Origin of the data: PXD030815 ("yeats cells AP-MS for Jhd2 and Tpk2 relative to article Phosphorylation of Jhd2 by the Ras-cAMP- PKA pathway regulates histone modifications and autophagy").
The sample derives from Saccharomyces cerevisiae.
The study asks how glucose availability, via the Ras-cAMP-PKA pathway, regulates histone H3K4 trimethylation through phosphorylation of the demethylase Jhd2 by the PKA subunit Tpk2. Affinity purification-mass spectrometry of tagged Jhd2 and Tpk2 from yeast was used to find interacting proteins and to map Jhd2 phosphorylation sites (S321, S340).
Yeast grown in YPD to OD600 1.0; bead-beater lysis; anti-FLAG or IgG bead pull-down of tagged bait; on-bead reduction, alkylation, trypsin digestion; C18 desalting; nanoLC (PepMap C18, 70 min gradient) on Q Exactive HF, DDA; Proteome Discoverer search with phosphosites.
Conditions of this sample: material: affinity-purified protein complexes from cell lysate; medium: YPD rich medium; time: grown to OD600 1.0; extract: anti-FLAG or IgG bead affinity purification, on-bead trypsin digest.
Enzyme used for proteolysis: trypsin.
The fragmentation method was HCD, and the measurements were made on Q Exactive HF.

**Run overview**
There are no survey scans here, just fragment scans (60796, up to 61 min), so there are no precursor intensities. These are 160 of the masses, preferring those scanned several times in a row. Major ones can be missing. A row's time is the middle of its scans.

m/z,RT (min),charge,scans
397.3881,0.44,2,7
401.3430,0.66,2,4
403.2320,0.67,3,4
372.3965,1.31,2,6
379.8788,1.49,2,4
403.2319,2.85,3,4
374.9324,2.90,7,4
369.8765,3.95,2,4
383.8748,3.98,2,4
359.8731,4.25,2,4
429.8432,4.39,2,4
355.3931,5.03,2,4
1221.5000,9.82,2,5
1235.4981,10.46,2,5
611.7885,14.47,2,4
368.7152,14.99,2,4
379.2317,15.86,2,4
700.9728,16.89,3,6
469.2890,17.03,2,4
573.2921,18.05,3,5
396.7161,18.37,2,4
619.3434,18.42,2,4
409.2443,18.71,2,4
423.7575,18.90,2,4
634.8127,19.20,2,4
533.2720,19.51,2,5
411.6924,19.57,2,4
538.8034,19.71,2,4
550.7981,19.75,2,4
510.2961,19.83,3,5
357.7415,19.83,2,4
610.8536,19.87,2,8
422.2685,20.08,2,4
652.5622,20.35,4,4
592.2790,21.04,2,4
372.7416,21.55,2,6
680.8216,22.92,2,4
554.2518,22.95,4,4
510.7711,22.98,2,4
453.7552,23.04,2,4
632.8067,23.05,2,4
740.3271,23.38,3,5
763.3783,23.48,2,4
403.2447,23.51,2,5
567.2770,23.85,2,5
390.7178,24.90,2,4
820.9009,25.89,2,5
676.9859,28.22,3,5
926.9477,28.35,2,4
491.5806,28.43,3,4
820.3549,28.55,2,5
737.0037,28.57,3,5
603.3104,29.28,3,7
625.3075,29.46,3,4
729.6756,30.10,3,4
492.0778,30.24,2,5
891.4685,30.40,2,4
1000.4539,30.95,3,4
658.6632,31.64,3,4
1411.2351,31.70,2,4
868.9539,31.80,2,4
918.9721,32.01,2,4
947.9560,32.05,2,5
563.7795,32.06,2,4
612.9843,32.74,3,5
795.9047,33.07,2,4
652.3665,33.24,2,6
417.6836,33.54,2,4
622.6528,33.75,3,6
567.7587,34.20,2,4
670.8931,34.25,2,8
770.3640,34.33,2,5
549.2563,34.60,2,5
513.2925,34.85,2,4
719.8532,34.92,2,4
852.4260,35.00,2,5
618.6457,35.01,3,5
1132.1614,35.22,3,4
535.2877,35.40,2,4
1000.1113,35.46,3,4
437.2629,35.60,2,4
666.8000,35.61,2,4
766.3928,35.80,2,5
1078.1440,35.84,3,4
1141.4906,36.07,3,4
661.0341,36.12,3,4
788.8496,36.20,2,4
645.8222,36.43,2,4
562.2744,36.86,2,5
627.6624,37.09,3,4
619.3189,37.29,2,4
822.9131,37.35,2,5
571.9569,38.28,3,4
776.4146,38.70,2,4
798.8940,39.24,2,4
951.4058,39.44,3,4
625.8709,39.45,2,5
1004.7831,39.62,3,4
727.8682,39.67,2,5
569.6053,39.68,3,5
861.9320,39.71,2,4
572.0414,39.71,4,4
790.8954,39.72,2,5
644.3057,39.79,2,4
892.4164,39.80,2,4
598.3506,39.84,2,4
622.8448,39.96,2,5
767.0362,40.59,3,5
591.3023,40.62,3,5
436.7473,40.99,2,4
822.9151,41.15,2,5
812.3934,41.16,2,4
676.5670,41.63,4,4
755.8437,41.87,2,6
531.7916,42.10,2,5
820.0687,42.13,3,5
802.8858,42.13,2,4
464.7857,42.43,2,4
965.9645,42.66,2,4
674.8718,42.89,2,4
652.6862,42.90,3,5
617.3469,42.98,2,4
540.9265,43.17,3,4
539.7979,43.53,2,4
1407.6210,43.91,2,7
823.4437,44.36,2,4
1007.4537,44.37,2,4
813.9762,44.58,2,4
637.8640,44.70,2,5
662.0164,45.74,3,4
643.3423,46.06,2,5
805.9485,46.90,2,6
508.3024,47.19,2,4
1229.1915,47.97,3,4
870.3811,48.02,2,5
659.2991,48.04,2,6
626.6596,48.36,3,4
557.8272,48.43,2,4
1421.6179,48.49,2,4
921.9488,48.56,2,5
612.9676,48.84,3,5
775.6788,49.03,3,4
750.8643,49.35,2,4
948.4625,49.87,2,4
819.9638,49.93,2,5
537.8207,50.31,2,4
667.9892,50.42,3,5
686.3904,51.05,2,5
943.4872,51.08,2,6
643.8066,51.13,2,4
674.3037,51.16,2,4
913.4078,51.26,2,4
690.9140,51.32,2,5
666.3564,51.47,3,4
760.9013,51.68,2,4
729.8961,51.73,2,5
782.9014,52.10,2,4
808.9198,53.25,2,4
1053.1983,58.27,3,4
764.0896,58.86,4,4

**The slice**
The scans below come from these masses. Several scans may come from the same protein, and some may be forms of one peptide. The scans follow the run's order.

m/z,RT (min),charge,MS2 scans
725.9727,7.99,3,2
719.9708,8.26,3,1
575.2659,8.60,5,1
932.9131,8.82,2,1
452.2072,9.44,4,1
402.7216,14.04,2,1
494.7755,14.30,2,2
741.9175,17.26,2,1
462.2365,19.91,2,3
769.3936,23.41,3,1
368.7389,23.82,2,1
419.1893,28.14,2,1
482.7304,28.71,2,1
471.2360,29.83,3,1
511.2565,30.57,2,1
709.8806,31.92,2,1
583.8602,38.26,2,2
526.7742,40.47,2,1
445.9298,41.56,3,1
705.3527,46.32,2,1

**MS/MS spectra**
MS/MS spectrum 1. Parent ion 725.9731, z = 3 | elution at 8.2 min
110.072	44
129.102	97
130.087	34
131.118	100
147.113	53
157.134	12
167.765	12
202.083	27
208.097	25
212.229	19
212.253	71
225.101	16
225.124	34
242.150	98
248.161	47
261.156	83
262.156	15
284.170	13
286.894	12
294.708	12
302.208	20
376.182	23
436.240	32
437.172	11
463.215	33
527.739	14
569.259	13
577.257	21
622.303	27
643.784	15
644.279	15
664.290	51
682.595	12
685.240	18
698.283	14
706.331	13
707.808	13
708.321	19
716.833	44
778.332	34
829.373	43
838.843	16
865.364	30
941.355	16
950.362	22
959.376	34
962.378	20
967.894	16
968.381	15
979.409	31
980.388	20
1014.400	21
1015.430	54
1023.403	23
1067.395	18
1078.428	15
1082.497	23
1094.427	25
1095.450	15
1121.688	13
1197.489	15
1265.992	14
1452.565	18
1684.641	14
Best match: LQEESHSN[Deamidated]GVDNSNSNSDNK
Confidence: 0.90
Lower-ranked matches: none in contention
From: DNA-binding protein RAP1 (RAP1, P11938)
Peak labels:
* 147.113 = y(1)
* 261.156 = y(2)
* 376.182 = y(3)
* 463.215 = y(4)
* 577.257 = y(5)
* 664.290 = y(6)
* 778.332 = y(7)
* 865.364 = y(8)
* 979.409 = y(9)
* 1094.427 = y(10)
* 838.843 = y(16)++
* 967.894 = y(18)++
* 242.150 = b(2)
* 1197.489 = b(11)
* 129.102 = y(1)-H2O
* 130.087 = y(1)-NH3
* 962.378 = y(9)-NH3
* 959.376 = y(18)-NH3++
* 1023.403 = y(19)-NH3++
* 225.124 = b(2)-NH3
* 569.259 = b(5)-H2O
* 202.083 = internal-NS
* 110.072 = Imm-H

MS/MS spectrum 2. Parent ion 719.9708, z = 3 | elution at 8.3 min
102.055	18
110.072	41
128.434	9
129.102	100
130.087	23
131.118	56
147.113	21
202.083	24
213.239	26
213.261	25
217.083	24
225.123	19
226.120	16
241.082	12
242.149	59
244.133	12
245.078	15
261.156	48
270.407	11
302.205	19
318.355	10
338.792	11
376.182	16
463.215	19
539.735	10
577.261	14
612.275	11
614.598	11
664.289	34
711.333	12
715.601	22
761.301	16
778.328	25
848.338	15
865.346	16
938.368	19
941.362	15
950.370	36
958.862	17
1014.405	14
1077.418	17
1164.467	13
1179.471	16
Best match: none found

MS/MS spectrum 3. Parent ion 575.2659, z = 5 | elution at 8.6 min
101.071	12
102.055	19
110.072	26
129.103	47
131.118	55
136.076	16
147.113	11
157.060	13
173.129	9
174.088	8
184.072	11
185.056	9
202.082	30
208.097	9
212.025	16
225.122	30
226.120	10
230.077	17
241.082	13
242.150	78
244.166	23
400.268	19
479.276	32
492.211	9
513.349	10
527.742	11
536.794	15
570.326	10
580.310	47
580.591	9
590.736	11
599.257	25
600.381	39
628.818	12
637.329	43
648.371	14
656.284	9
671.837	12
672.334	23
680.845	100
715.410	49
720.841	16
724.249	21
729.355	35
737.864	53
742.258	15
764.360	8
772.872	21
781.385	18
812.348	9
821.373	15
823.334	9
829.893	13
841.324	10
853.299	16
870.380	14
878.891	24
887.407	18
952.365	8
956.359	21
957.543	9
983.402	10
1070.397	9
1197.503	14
Against scan 1, the neutral mass is about 696.40 Da heavier. Shared peaks include scan 1's b(2), b(11) and y(1). Moved by the same mass: that scan's y(2) to 957.543 (y(8) here).
Best match: LQEESHSN[Deamidated]GVDNSNSNSDNKDSIRPK
Confidence: 0.75
Lower-ranked matches: other [0.25]
From: DNA-binding protein RAP1 (RAP1, P11938), if the peptide is right
Peak labels:
* 147.113 = y(1)
* 244.166 = y(2)
* 400.268 = y(3)
* 513.349 = y(4)
* 600.381 = y(5)
* 715.410 = y(6)
* 957.543 = y(8)
* 479.276 = y(8)++
* 536.794 = y(9)++
* 580.310 = y(10)++
* 637.329 = y(11)++
* 680.845 = y(12)++
* 737.864 = y(13)++
* 781.385 = y(14)++
* 242.150 = b(2)
* 983.402 = b(9)
* 492.211 = b(9)++
* 1197.503 = b(11)
* 599.257 = b(11)++
* 656.284 = b(12)++
* 129.103 = y(1)-H2O
* 628.818 = y(11)-NH3++
* 671.837 = y(12)-H2O++
* 672.334 = y(12)-NH3++
* 729.355 = y(13)-NH3++
* 772.872 = y(14)-NH3++
* 829.893 = y(15)-NH3++
* 887.407 = y(16)-NH3++
* 225.122 = b(2)-NH3
* 590.736 = b(11)-NH3++
* 174.088 = internal-NS-CO
* 184.072 = internal-NS-H2O
* 202.082 = internal-NS
* 230.077 = internal-DN
* 101.071 = Imm-Q
* 102.055 = Imm-E
* 110.072 = Imm-H

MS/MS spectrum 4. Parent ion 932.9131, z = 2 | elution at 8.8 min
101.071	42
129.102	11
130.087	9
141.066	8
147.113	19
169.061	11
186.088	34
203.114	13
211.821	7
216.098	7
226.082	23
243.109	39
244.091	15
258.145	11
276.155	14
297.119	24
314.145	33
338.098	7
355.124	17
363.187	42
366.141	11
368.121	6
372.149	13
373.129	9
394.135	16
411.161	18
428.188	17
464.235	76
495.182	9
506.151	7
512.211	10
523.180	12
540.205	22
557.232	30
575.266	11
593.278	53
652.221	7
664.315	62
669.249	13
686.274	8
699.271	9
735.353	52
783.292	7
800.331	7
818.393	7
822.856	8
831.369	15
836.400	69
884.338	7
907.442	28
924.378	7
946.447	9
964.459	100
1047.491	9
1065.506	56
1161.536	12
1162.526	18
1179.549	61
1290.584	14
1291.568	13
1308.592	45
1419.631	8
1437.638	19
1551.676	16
Best match: ANQNEENTGATAAETSEK
Confidence: 0.99
Lower-ranked matches: none in contention
From: DNA-binding protein RAP1 (RAP1, P11938)
Peak labels:
* 147.113 = y(1)
* 276.155 = y(2)
* 363.187 = y(3)
* 464.235 = y(4)
* 593.278 = y(5)
* 664.315 = y(6)
* 735.353 = y(7)
* 836.400 = y(8)
* 907.442 = y(9)
* 964.459 = y(10)
* 1065.506 = y(11)
* 1179.549 = y(12)
* 1308.592 = y(13)
* 1437.638 = y(14)
* 1551.676 = y(15)
* 186.088 = b(2)
* 314.145 = b(3)
* 428.188 = b(4)
* 557.232 = b(5)
* 686.274 = b(6)
* 129.102 = y(1)-H2O
* 130.087 = y(1)-NH3
* 258.145 = y(2)-H2O
* 575.266 = y(5)-H2O
* 818.393 = y(8)-H2O
* 946.447 = y(10)-H2O
* 1047.491 = y(11)-H2O
* 1161.536 = y(12)-H2O
* 1162.526 = y(12)-NH3
* 1290.584 = y(13)-H2O
* 1291.568 = y(13)-NH3
* 1419.631 = y(14)-H2O
* 831.369 = y(16)-H2O++
* 169.061 = b(2)-NH3
* 297.119 = b(3)-NH3
* 411.161 = b(4)-NH3
* 540.205 = b(5)-NH3
* 669.249 = b(6)-NH3
* 783.292 = b(7)-NH3
* 884.338 = b(8)-NH3
* 216.098 = internal-NT
* 226.082 = internal-NE-H2O
* 243.109 = internal-NQ
* 244.091 = internal-NE
* 372.149 = internal-QNE
* 101.071 = Imm-Q

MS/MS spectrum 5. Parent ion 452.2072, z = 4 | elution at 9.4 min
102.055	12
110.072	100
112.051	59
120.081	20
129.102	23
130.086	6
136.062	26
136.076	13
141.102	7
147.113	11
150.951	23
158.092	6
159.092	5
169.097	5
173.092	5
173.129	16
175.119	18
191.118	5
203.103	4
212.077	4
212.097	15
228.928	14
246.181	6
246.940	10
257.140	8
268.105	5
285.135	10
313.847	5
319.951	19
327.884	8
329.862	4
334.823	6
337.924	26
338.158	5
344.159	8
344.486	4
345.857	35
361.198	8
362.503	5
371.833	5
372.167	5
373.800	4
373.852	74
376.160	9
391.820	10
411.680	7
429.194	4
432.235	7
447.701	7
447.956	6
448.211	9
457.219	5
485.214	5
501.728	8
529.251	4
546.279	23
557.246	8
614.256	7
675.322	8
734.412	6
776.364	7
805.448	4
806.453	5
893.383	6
Best match: HFAEEHAAHTENAWR
Confidence: 0.99
Lower-ranked matches: none in contention
From: DNA-binding protein RAP1 (RAP1, P11938)
Peak labels:
* 175.119 = y(1)
* 361.198 = y(2)
* 432.235 = y(3)
* 546.279 = y(4)
* 675.322 = y(5)
* 776.364 = y(6)
* 457.219 = y(7)++
* 285.135 = b(2)
* 485.214 = b(4)
* 614.256 = b(5)
* 376.160 = b(6)++
* 411.680 = b(7)++
* 893.383 = b(8)
* 344.159 = b(9)+++
* 158.092 = y(1)-NH3
* 529.251 = y(4)-NH3
* 448.211 = y(7)-H2O++
* 557.246 = b(10)-H2O++
* 257.140 = a(2)
* 447.701 = parent-H2O++++
* 447.956 = parent-NH3++++
* 372.167 = internal-NAW
* 102.055 = Imm-E
* 110.072 = Imm-H
* 120.081 = Imm-F
* 159.092 = Imm-W

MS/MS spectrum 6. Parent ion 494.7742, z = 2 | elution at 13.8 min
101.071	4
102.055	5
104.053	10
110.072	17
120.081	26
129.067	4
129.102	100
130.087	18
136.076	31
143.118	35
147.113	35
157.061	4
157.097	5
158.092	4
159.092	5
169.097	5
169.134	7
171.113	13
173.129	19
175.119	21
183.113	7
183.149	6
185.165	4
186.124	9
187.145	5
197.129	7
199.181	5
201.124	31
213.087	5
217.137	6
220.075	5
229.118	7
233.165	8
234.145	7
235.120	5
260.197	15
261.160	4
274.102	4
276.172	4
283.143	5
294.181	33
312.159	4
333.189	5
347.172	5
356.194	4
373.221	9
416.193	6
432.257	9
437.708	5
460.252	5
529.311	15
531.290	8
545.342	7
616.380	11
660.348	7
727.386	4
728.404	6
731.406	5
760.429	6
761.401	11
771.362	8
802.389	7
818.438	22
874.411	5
Best match: AVSDALVTGR
Confidence: 0.99
Lower-ranked matches: none in contention
From: Putative 2-hydroxyacid dehydrogenase YGL185C (YGL185C, P53100)
Peak labels:
* 175.119 = y(1)
* 333.189 = y(3)
* 432.257 = y(4)
* 545.342 = y(5)
* 616.380 = y(6)
* 731.406 = y(7)
* 818.438 = y(8)
* 171.113 = b(2)
* 158.092 = y(1)-NH3
* 143.118 = a(2)

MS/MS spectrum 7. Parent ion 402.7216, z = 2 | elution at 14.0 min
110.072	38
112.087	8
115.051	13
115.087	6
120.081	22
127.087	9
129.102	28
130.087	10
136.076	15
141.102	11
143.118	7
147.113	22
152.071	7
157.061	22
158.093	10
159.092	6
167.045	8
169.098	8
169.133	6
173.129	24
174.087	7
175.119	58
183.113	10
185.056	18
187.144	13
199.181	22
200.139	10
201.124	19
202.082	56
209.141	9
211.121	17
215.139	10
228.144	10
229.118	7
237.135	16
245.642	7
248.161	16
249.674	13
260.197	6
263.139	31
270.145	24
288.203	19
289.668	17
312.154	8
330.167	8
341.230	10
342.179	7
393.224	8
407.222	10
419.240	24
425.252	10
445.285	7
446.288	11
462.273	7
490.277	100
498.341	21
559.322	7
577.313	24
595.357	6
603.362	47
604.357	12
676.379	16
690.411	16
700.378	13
Best match: NSLAPRF
Confidence: 0.75
Lower-ranked matches: other [0.25]
From: Basic amino-acid permease (ALP1, P38971), if the peptide is right
Peak labels:
* 419.240 = y(3)
* 490.277 = y(4)
* 245.642 = y(4)++
* 603.362 = y(5)
* 202.082 = b(2)
* 185.056 = b(2)-NH3
* 174.087 = a(2)
* 112.087 = Imm-R-NH3
* 120.081 = Imm-F

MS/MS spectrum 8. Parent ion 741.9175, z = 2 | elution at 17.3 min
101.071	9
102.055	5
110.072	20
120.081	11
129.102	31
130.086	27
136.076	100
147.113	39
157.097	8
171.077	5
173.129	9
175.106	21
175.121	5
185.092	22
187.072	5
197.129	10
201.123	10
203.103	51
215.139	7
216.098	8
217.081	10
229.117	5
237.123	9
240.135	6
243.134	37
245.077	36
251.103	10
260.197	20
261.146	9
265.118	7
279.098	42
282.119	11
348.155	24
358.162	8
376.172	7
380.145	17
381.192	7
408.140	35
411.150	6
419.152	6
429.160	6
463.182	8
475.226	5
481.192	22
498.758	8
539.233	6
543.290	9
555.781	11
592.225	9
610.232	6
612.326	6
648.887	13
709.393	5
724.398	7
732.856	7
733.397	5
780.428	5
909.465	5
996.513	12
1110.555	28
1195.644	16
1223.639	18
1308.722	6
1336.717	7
Best match: ADSLRPINENIIK
Confidence: 0.99
Lower-ranked matches: none in contention
From: Adenylyl cyclase-associated protein (SRV2, P17555)
Peak labels:
* 147.113 = y(1)
* 260.197 = y(2)
* 648.887 = y(11)++
* 187.072 = b(2)
* 543.290 = b(5)
* 996.513 = b(9)
* 498.758 = b(9)++
* 1110.555 = b(10)
* 555.781 = b(10)++
* 1223.639 = b(11)
* 612.326 = b(11)++
* 1336.717 = b(12)
* 129.102 = y(1)-H2O
* 130.086 = y(1)-NH3
* 1195.644 = a(11)
* 1308.722 = a(12)
* 102.055 = Imm-E

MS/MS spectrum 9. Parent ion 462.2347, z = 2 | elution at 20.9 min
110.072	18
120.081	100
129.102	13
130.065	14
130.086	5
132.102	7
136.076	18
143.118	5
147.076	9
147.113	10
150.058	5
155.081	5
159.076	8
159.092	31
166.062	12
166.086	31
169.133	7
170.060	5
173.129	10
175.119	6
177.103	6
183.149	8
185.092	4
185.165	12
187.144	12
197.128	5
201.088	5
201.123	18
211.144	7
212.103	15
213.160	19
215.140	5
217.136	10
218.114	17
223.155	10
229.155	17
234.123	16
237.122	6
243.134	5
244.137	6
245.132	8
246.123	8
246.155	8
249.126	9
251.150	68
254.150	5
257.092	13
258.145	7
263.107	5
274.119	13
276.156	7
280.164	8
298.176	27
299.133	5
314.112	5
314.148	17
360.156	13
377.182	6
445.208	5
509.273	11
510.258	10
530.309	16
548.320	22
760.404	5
Best match: unknown

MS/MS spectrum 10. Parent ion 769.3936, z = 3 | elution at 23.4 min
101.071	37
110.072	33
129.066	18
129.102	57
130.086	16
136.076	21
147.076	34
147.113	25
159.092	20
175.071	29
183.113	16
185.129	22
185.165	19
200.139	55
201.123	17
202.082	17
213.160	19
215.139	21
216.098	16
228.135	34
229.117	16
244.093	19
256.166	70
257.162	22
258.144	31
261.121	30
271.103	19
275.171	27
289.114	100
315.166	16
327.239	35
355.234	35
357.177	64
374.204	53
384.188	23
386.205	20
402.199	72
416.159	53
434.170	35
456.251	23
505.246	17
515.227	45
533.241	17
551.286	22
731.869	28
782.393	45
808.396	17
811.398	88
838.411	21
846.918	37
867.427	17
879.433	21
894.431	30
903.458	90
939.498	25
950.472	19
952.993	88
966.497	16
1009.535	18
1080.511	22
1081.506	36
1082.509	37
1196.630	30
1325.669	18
Best match: SSNIVLETHESGIKPYFEQK
Confidence: 0.99
Lower-ranked matches: none in contention
From: 26S proteasome regulatory subunit 8 homolog (RPT6, Q01939)
Peak labels:
* 147.113 = y(1)
* 275.171 = y(2)
* 551.286 = y(4)
* 811.398 = y(6)
* 939.498 = y(7)
* 1196.630 = y(10)
* 1325.669 = y(11)
* 731.869 = y(12)++
* 782.393 = y(13)++
* 846.918 = y(14)++
* 903.458 = y(15)++
* 952.993 = y(16)++
* 1009.535 = y(17)++
* 175.071 = b(2)
* 289.114 = b(3)
* 402.199 = b(4)
* 129.102 = y(1)-H2O
* 130.086 = y(1)-NH3
* 257.162 = y(2)-H2O
* 258.144 = y(2)-NH3
* 386.205 = y(3)-H2O
* 271.103 = b(3)-H2O
* 384.188 = b(4)-H2O
* 147.076 = a(2)
* 261.121 = a(3)
* 374.204 = a(4)
* 185.165 = internal-IV-CO
* 200.139 = internal-NI-CO
* 202.082 = internal-SN
* 213.160 = internal-IV
* 228.135 = internal-NI
* 315.166 = internal-SNI
* 101.071 = Imm-Q
* 110.072 = Imm-H
* 136.076 = Imm-Y

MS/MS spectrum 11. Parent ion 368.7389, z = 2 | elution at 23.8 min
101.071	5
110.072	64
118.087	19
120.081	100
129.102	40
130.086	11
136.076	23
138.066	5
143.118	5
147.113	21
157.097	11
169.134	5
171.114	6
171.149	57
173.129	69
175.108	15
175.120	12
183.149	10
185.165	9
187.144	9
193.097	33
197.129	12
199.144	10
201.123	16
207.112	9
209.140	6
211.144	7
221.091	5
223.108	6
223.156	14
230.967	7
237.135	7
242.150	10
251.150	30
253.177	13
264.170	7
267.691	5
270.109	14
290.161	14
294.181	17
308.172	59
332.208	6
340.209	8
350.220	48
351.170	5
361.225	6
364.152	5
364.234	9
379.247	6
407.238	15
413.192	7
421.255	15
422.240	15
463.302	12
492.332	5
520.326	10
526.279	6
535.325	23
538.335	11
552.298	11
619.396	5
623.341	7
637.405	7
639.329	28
Best match: VLHIVGV
Confidence: 0.75
Lower-ranked matches: other [0.25]
From: Transaminated amino acid decarboxylase (ARO10, Q06408), if the peptide is right
Peak labels:
* 118.087 = y(1)
* 175.108 = y(2)
* 637.405 = y(6)
* 350.220 = b(3)
* 463.302 = b(4)
* 619.396 = b(6)
* 157.097 = y(2)-H2O
* 332.208 = b(3)-H2O
* 185.165 = a(2)
* 110.072 = Imm-H

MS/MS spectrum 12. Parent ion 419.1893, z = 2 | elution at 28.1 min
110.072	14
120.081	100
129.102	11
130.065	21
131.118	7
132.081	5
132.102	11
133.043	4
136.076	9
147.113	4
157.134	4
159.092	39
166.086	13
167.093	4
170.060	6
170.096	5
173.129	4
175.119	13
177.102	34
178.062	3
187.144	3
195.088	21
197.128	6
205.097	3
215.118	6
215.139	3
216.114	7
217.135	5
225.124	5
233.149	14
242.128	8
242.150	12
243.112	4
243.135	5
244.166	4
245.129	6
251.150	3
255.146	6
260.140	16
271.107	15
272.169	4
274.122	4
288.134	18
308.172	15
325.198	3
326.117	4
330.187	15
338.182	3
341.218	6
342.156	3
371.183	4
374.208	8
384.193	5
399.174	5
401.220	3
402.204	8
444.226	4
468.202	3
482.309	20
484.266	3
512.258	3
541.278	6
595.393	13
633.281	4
Best match: none found

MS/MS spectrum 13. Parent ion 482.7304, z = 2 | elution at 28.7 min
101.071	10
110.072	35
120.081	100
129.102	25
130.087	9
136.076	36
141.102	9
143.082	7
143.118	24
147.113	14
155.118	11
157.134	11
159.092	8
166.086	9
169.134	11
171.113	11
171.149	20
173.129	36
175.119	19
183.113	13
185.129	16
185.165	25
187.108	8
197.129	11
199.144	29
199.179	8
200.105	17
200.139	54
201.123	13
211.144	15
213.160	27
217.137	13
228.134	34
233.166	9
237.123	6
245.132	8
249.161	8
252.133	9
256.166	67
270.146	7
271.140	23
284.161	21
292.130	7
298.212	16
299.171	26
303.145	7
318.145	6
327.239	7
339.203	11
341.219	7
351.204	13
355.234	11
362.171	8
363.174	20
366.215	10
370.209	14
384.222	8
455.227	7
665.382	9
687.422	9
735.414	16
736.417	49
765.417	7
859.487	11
Best match: SGFAFGHEL
Confidence: 0.35
Lower-ranked matches: other [0.65]
From: Putative 2-hydroxyacid dehydrogenase YGL185C (YGL185C, P53100), if the peptide is right
Peak labels:
* 455.227 = y(4)
* 292.130 = b(3)
* 363.174 = b(4)
* 110.072 = Imm-H
* 120.081 = Imm-F

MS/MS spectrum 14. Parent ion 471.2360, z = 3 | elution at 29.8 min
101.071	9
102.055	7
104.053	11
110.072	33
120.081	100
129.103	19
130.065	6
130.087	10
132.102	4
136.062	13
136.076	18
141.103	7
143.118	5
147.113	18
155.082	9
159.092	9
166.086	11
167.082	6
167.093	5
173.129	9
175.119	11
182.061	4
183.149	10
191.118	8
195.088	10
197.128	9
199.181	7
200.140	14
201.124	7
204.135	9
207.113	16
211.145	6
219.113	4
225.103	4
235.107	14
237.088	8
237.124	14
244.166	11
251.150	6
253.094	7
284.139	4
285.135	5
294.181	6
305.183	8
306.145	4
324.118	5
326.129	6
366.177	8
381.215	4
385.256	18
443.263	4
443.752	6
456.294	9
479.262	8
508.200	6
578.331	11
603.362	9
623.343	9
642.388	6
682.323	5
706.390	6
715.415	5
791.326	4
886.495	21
Best match: EAMGHPWFAPIR
Confidence: 0.90
Lower-ranked matches: none in contention
From: Casein kinase II subunit alpha (CKA1, P15790)
Peak labels:
* 175.119 = y(1)
* 385.256 = y(3)
* 456.294 = y(4)
* 603.362 = y(5)
* 886.495 = y(7)
* 443.752 = y(7)++
* 508.200 = b(5)-H2O
* 791.326 = b(7)-H2O
* 102.055 = a(1)
* 326.129 = internal-MGH
* 104.053 = Imm-M
* 110.072 = Imm-H
* 120.081 = Imm-F
* 159.092 = Imm-W

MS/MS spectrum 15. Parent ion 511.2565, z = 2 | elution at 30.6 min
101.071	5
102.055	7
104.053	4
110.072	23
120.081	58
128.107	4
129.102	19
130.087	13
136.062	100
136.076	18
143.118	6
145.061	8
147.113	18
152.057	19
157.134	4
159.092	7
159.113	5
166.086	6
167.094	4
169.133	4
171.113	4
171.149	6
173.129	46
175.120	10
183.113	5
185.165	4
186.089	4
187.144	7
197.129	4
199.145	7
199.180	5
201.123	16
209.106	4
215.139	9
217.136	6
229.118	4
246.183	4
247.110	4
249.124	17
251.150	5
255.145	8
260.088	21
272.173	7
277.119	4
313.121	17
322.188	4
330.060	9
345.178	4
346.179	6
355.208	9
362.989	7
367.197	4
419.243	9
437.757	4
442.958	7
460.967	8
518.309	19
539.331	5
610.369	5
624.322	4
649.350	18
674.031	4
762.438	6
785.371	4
Best match: SGDLMVFPR
Confidence: 0.90
Lower-ranked matches: none in contention
From: DNA-binding protein RAP1 (RAP1, P11938)
Peak labels:
* 175.120 = y(1)
* 272.173 = y(2)
* 419.243 = y(3)
* 518.309 = y(4)
* 649.350 = y(5)
* 762.438 = y(6)
* 145.061 = b(2)
* 260.088 = b(3)
* 255.145 = y(2)-NH3
* 104.053 = Imm-M
* 120.081 = Imm-F

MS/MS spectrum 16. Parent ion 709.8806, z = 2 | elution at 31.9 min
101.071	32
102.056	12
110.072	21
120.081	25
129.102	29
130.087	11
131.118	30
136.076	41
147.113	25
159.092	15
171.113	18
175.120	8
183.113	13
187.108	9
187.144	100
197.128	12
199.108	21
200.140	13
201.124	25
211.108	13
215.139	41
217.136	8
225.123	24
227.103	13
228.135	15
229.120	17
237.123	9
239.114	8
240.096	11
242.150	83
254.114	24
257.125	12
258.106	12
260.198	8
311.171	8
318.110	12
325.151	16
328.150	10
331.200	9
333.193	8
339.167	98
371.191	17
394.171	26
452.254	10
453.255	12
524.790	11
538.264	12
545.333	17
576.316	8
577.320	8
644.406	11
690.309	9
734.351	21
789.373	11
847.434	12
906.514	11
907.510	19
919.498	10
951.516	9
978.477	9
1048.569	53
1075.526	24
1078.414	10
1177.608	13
Best match: LQEPGSYVGEVIK
Confidence: 0.99
Lower-ranked matches: none in contention
From: 26S proteasome regulatory subunit 8 homolog (RPT6, Q01939)
Peak labels:
* 147.113 = y(1)
* 260.198 = y(2)
* 545.333 = y(5)
* 644.406 = y(6)
* 951.516 = y(9)
* 1048.569 = y(10)
* 524.790 = y(10)++
* 1177.608 = y(11)
* 242.150 = b(2)
* 371.191 = b(3)
* 129.102 = y(1)-H2O
* 130.087 = y(1)-NH3
* 225.123 = b(2)-NH3
* 101.071 = Imm-Q
* 102.056 = Imm-E
* 136.076 = Imm-Y

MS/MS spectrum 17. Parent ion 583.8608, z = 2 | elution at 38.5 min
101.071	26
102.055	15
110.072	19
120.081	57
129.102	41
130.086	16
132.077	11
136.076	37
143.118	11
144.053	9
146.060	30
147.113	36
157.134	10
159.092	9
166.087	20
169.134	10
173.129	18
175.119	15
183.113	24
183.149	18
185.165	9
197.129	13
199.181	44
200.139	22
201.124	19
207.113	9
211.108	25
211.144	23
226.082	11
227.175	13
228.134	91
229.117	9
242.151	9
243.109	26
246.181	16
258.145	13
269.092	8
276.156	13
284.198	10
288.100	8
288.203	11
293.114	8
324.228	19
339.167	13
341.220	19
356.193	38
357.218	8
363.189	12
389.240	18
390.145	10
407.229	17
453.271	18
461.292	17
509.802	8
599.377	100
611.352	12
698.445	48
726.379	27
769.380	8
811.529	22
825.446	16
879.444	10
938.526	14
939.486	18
Best match: unidentified

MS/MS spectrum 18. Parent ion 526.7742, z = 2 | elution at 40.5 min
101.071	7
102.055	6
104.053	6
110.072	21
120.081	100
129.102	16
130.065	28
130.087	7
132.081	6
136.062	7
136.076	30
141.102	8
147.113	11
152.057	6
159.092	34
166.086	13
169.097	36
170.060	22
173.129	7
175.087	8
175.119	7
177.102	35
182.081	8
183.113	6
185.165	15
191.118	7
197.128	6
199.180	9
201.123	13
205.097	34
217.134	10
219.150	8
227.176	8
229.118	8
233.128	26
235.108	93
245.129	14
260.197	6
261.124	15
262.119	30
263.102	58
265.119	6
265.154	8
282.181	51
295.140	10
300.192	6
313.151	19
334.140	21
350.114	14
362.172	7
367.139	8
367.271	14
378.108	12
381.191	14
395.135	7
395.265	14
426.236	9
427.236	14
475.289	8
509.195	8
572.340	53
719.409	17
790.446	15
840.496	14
Best match: DFAFPSQLK
Confidence: 0.99
Lower-ranked matches: none in contention
From: Transaminated amino acid decarboxylase (ARO10, Q06408)
Peak labels:
* 147.113 = y(1)
* 260.197 = y(2)
* 475.289 = y(4)
* 572.340 = y(5)
* 719.409 = y(6)
* 790.446 = y(7)
* 263.102 = b(2)
* 334.140 = b(3)
* 129.102 = y(1)-H2O
* 130.087 = y(1)-NH3
* 235.108 = a(2)
* 295.140 = internal-PSQ-H2O
* 313.151 = internal-PSQ
* 426.236 = internal-PSQL
* 101.071 = Imm-Q
* 120.081 = Imm-F

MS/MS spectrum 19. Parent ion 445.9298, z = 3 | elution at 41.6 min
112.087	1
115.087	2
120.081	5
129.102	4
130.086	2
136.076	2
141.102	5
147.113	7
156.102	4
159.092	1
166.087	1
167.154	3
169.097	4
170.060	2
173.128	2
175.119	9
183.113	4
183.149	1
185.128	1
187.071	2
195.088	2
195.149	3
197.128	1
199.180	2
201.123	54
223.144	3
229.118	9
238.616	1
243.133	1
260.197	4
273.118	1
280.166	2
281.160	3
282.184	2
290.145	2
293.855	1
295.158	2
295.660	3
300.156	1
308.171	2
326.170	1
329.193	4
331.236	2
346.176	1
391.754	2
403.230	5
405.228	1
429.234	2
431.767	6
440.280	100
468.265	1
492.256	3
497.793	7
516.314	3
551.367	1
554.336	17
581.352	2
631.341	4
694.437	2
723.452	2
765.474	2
Best match: DILDPALLRPGR
Confidence: 0.99
Lower-ranked matches: none in contention
From: 26S proteasome regulatory subunit 8 homolog (RPT6, Q01939)
Peak labels:
* 175.119 = y(1)
* 329.193 = y(3)
* 391.754 = y(7)++
* 440.280 = y(8)++
* 497.793 = y(9)++
* 554.336 = y(10)++
* 229.118 = b(2)
* 468.265 = y(4)-NH3
* 581.352 = y(5)-NH3
* 694.437 = y(6)-NH3
* 765.474 = y(7)-NH3
* 431.767 = y(8)-NH3++
* 201.123 = a(2)
* 141.102 = internal-PA-CO
* 169.097 = internal-PA
* 185.128 = internal-AL
* 326.170 = internal-LDP
* 551.367 = internal-PALLR
* 112.087 = Imm-R-NH3

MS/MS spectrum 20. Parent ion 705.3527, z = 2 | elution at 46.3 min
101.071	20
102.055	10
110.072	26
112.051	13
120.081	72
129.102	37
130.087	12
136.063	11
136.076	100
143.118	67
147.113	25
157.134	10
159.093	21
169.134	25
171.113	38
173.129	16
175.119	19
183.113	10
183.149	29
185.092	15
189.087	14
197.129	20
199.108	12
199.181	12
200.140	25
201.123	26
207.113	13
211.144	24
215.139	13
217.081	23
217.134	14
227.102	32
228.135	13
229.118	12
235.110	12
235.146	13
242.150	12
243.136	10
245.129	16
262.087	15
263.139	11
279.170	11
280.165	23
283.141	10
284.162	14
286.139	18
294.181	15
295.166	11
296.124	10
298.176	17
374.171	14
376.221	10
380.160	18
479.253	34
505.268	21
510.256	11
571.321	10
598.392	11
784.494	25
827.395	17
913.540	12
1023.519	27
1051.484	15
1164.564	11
Best match: AVDTPVSMVTDFK
Confidence: 0.99
Lower-ranked matches: none in contention
From: Adenylyl cyclase-associated protein (SRV2, P17555)
Peak labels:
* 147.113 = y(1)
* 294.181 = y(2)
* 510.256 = y(4)
* 827.395 = y(7)
* 1023.519 = y(9)
* 171.113 = b(2)
* 286.139 = b(3)
* 129.102 = y(1)-H2O
* 130.087 = y(1)-NH3
* 143.118 = a(2)
* 280.165 = internal-TPV-H2O
* 284.162 = internal-PVS
* 298.176 = internal-TPV
* 120.081 = Imm-F

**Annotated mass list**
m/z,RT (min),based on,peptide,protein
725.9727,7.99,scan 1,LQEESHSN[Deamidated]GVDNSNSNSDNK,RAP1
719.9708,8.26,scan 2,unknown,-
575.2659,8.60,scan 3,LQEESHSN[Deamidated]GVDNSNSNSDNKDSIRPK (uncertain),"RAP1, if the peptide is right"
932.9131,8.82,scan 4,ANQNEENTGATAAETSEK,RAP1
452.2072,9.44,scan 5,HFAEEHAAHTENAWR,RAP1
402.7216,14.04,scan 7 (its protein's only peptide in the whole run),NSLAPRF (uncertain),"ALP1, if the peptide is right (rests on one peptide)"
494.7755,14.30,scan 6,AVSDALVTGR,YGL185C
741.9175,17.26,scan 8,ADSLRPINENIIK,SRV2
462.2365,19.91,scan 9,unknown,-
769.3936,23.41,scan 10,SSNIVLETHESGIKPYFEQK,RPT6
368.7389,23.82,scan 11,VLHIVGV (uncertain),"ARO10, if the peptide is right"
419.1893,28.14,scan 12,unknown,-
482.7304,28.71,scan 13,SGFAFGHEL (only a guess),"YGL185C, if the peptide is right"
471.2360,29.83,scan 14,EAMGHPWFAPIR,CKA1
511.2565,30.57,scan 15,SGDLMVFPR,RAP1
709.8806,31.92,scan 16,LQEPGSYVGEVIK,RPT6
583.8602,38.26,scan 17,unknown,-
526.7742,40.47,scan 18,DFAFPSQLK,ARO10
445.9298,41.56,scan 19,DILDPALLRPGR,RPT6
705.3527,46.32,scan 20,AVDTPVSMVTDFK,SRV2

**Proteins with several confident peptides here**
- Scans 1, 4, 5 and 15: 4 peptides of DNA-binding protein RAP1 (RAP1, P11938). These scans cover residues 44-61, 221-240, 528-542 and 759-767 of its 827 residues. Scan 3 may belong here too.
- Scans 8 and 20: 2 peptides of Adenylyl cyclase-associated protein (SRV2, P17555). These scans cover residues 138-150 and 181-193 of its 526 residues.
- Scans 10, 16 and 19: 3 peptides of 26S proteasome regulatory subunit 8 homolog (RPT6, Q01939). These scans cover residues 7-26, 65-77 and 298-309 of its 405 residues.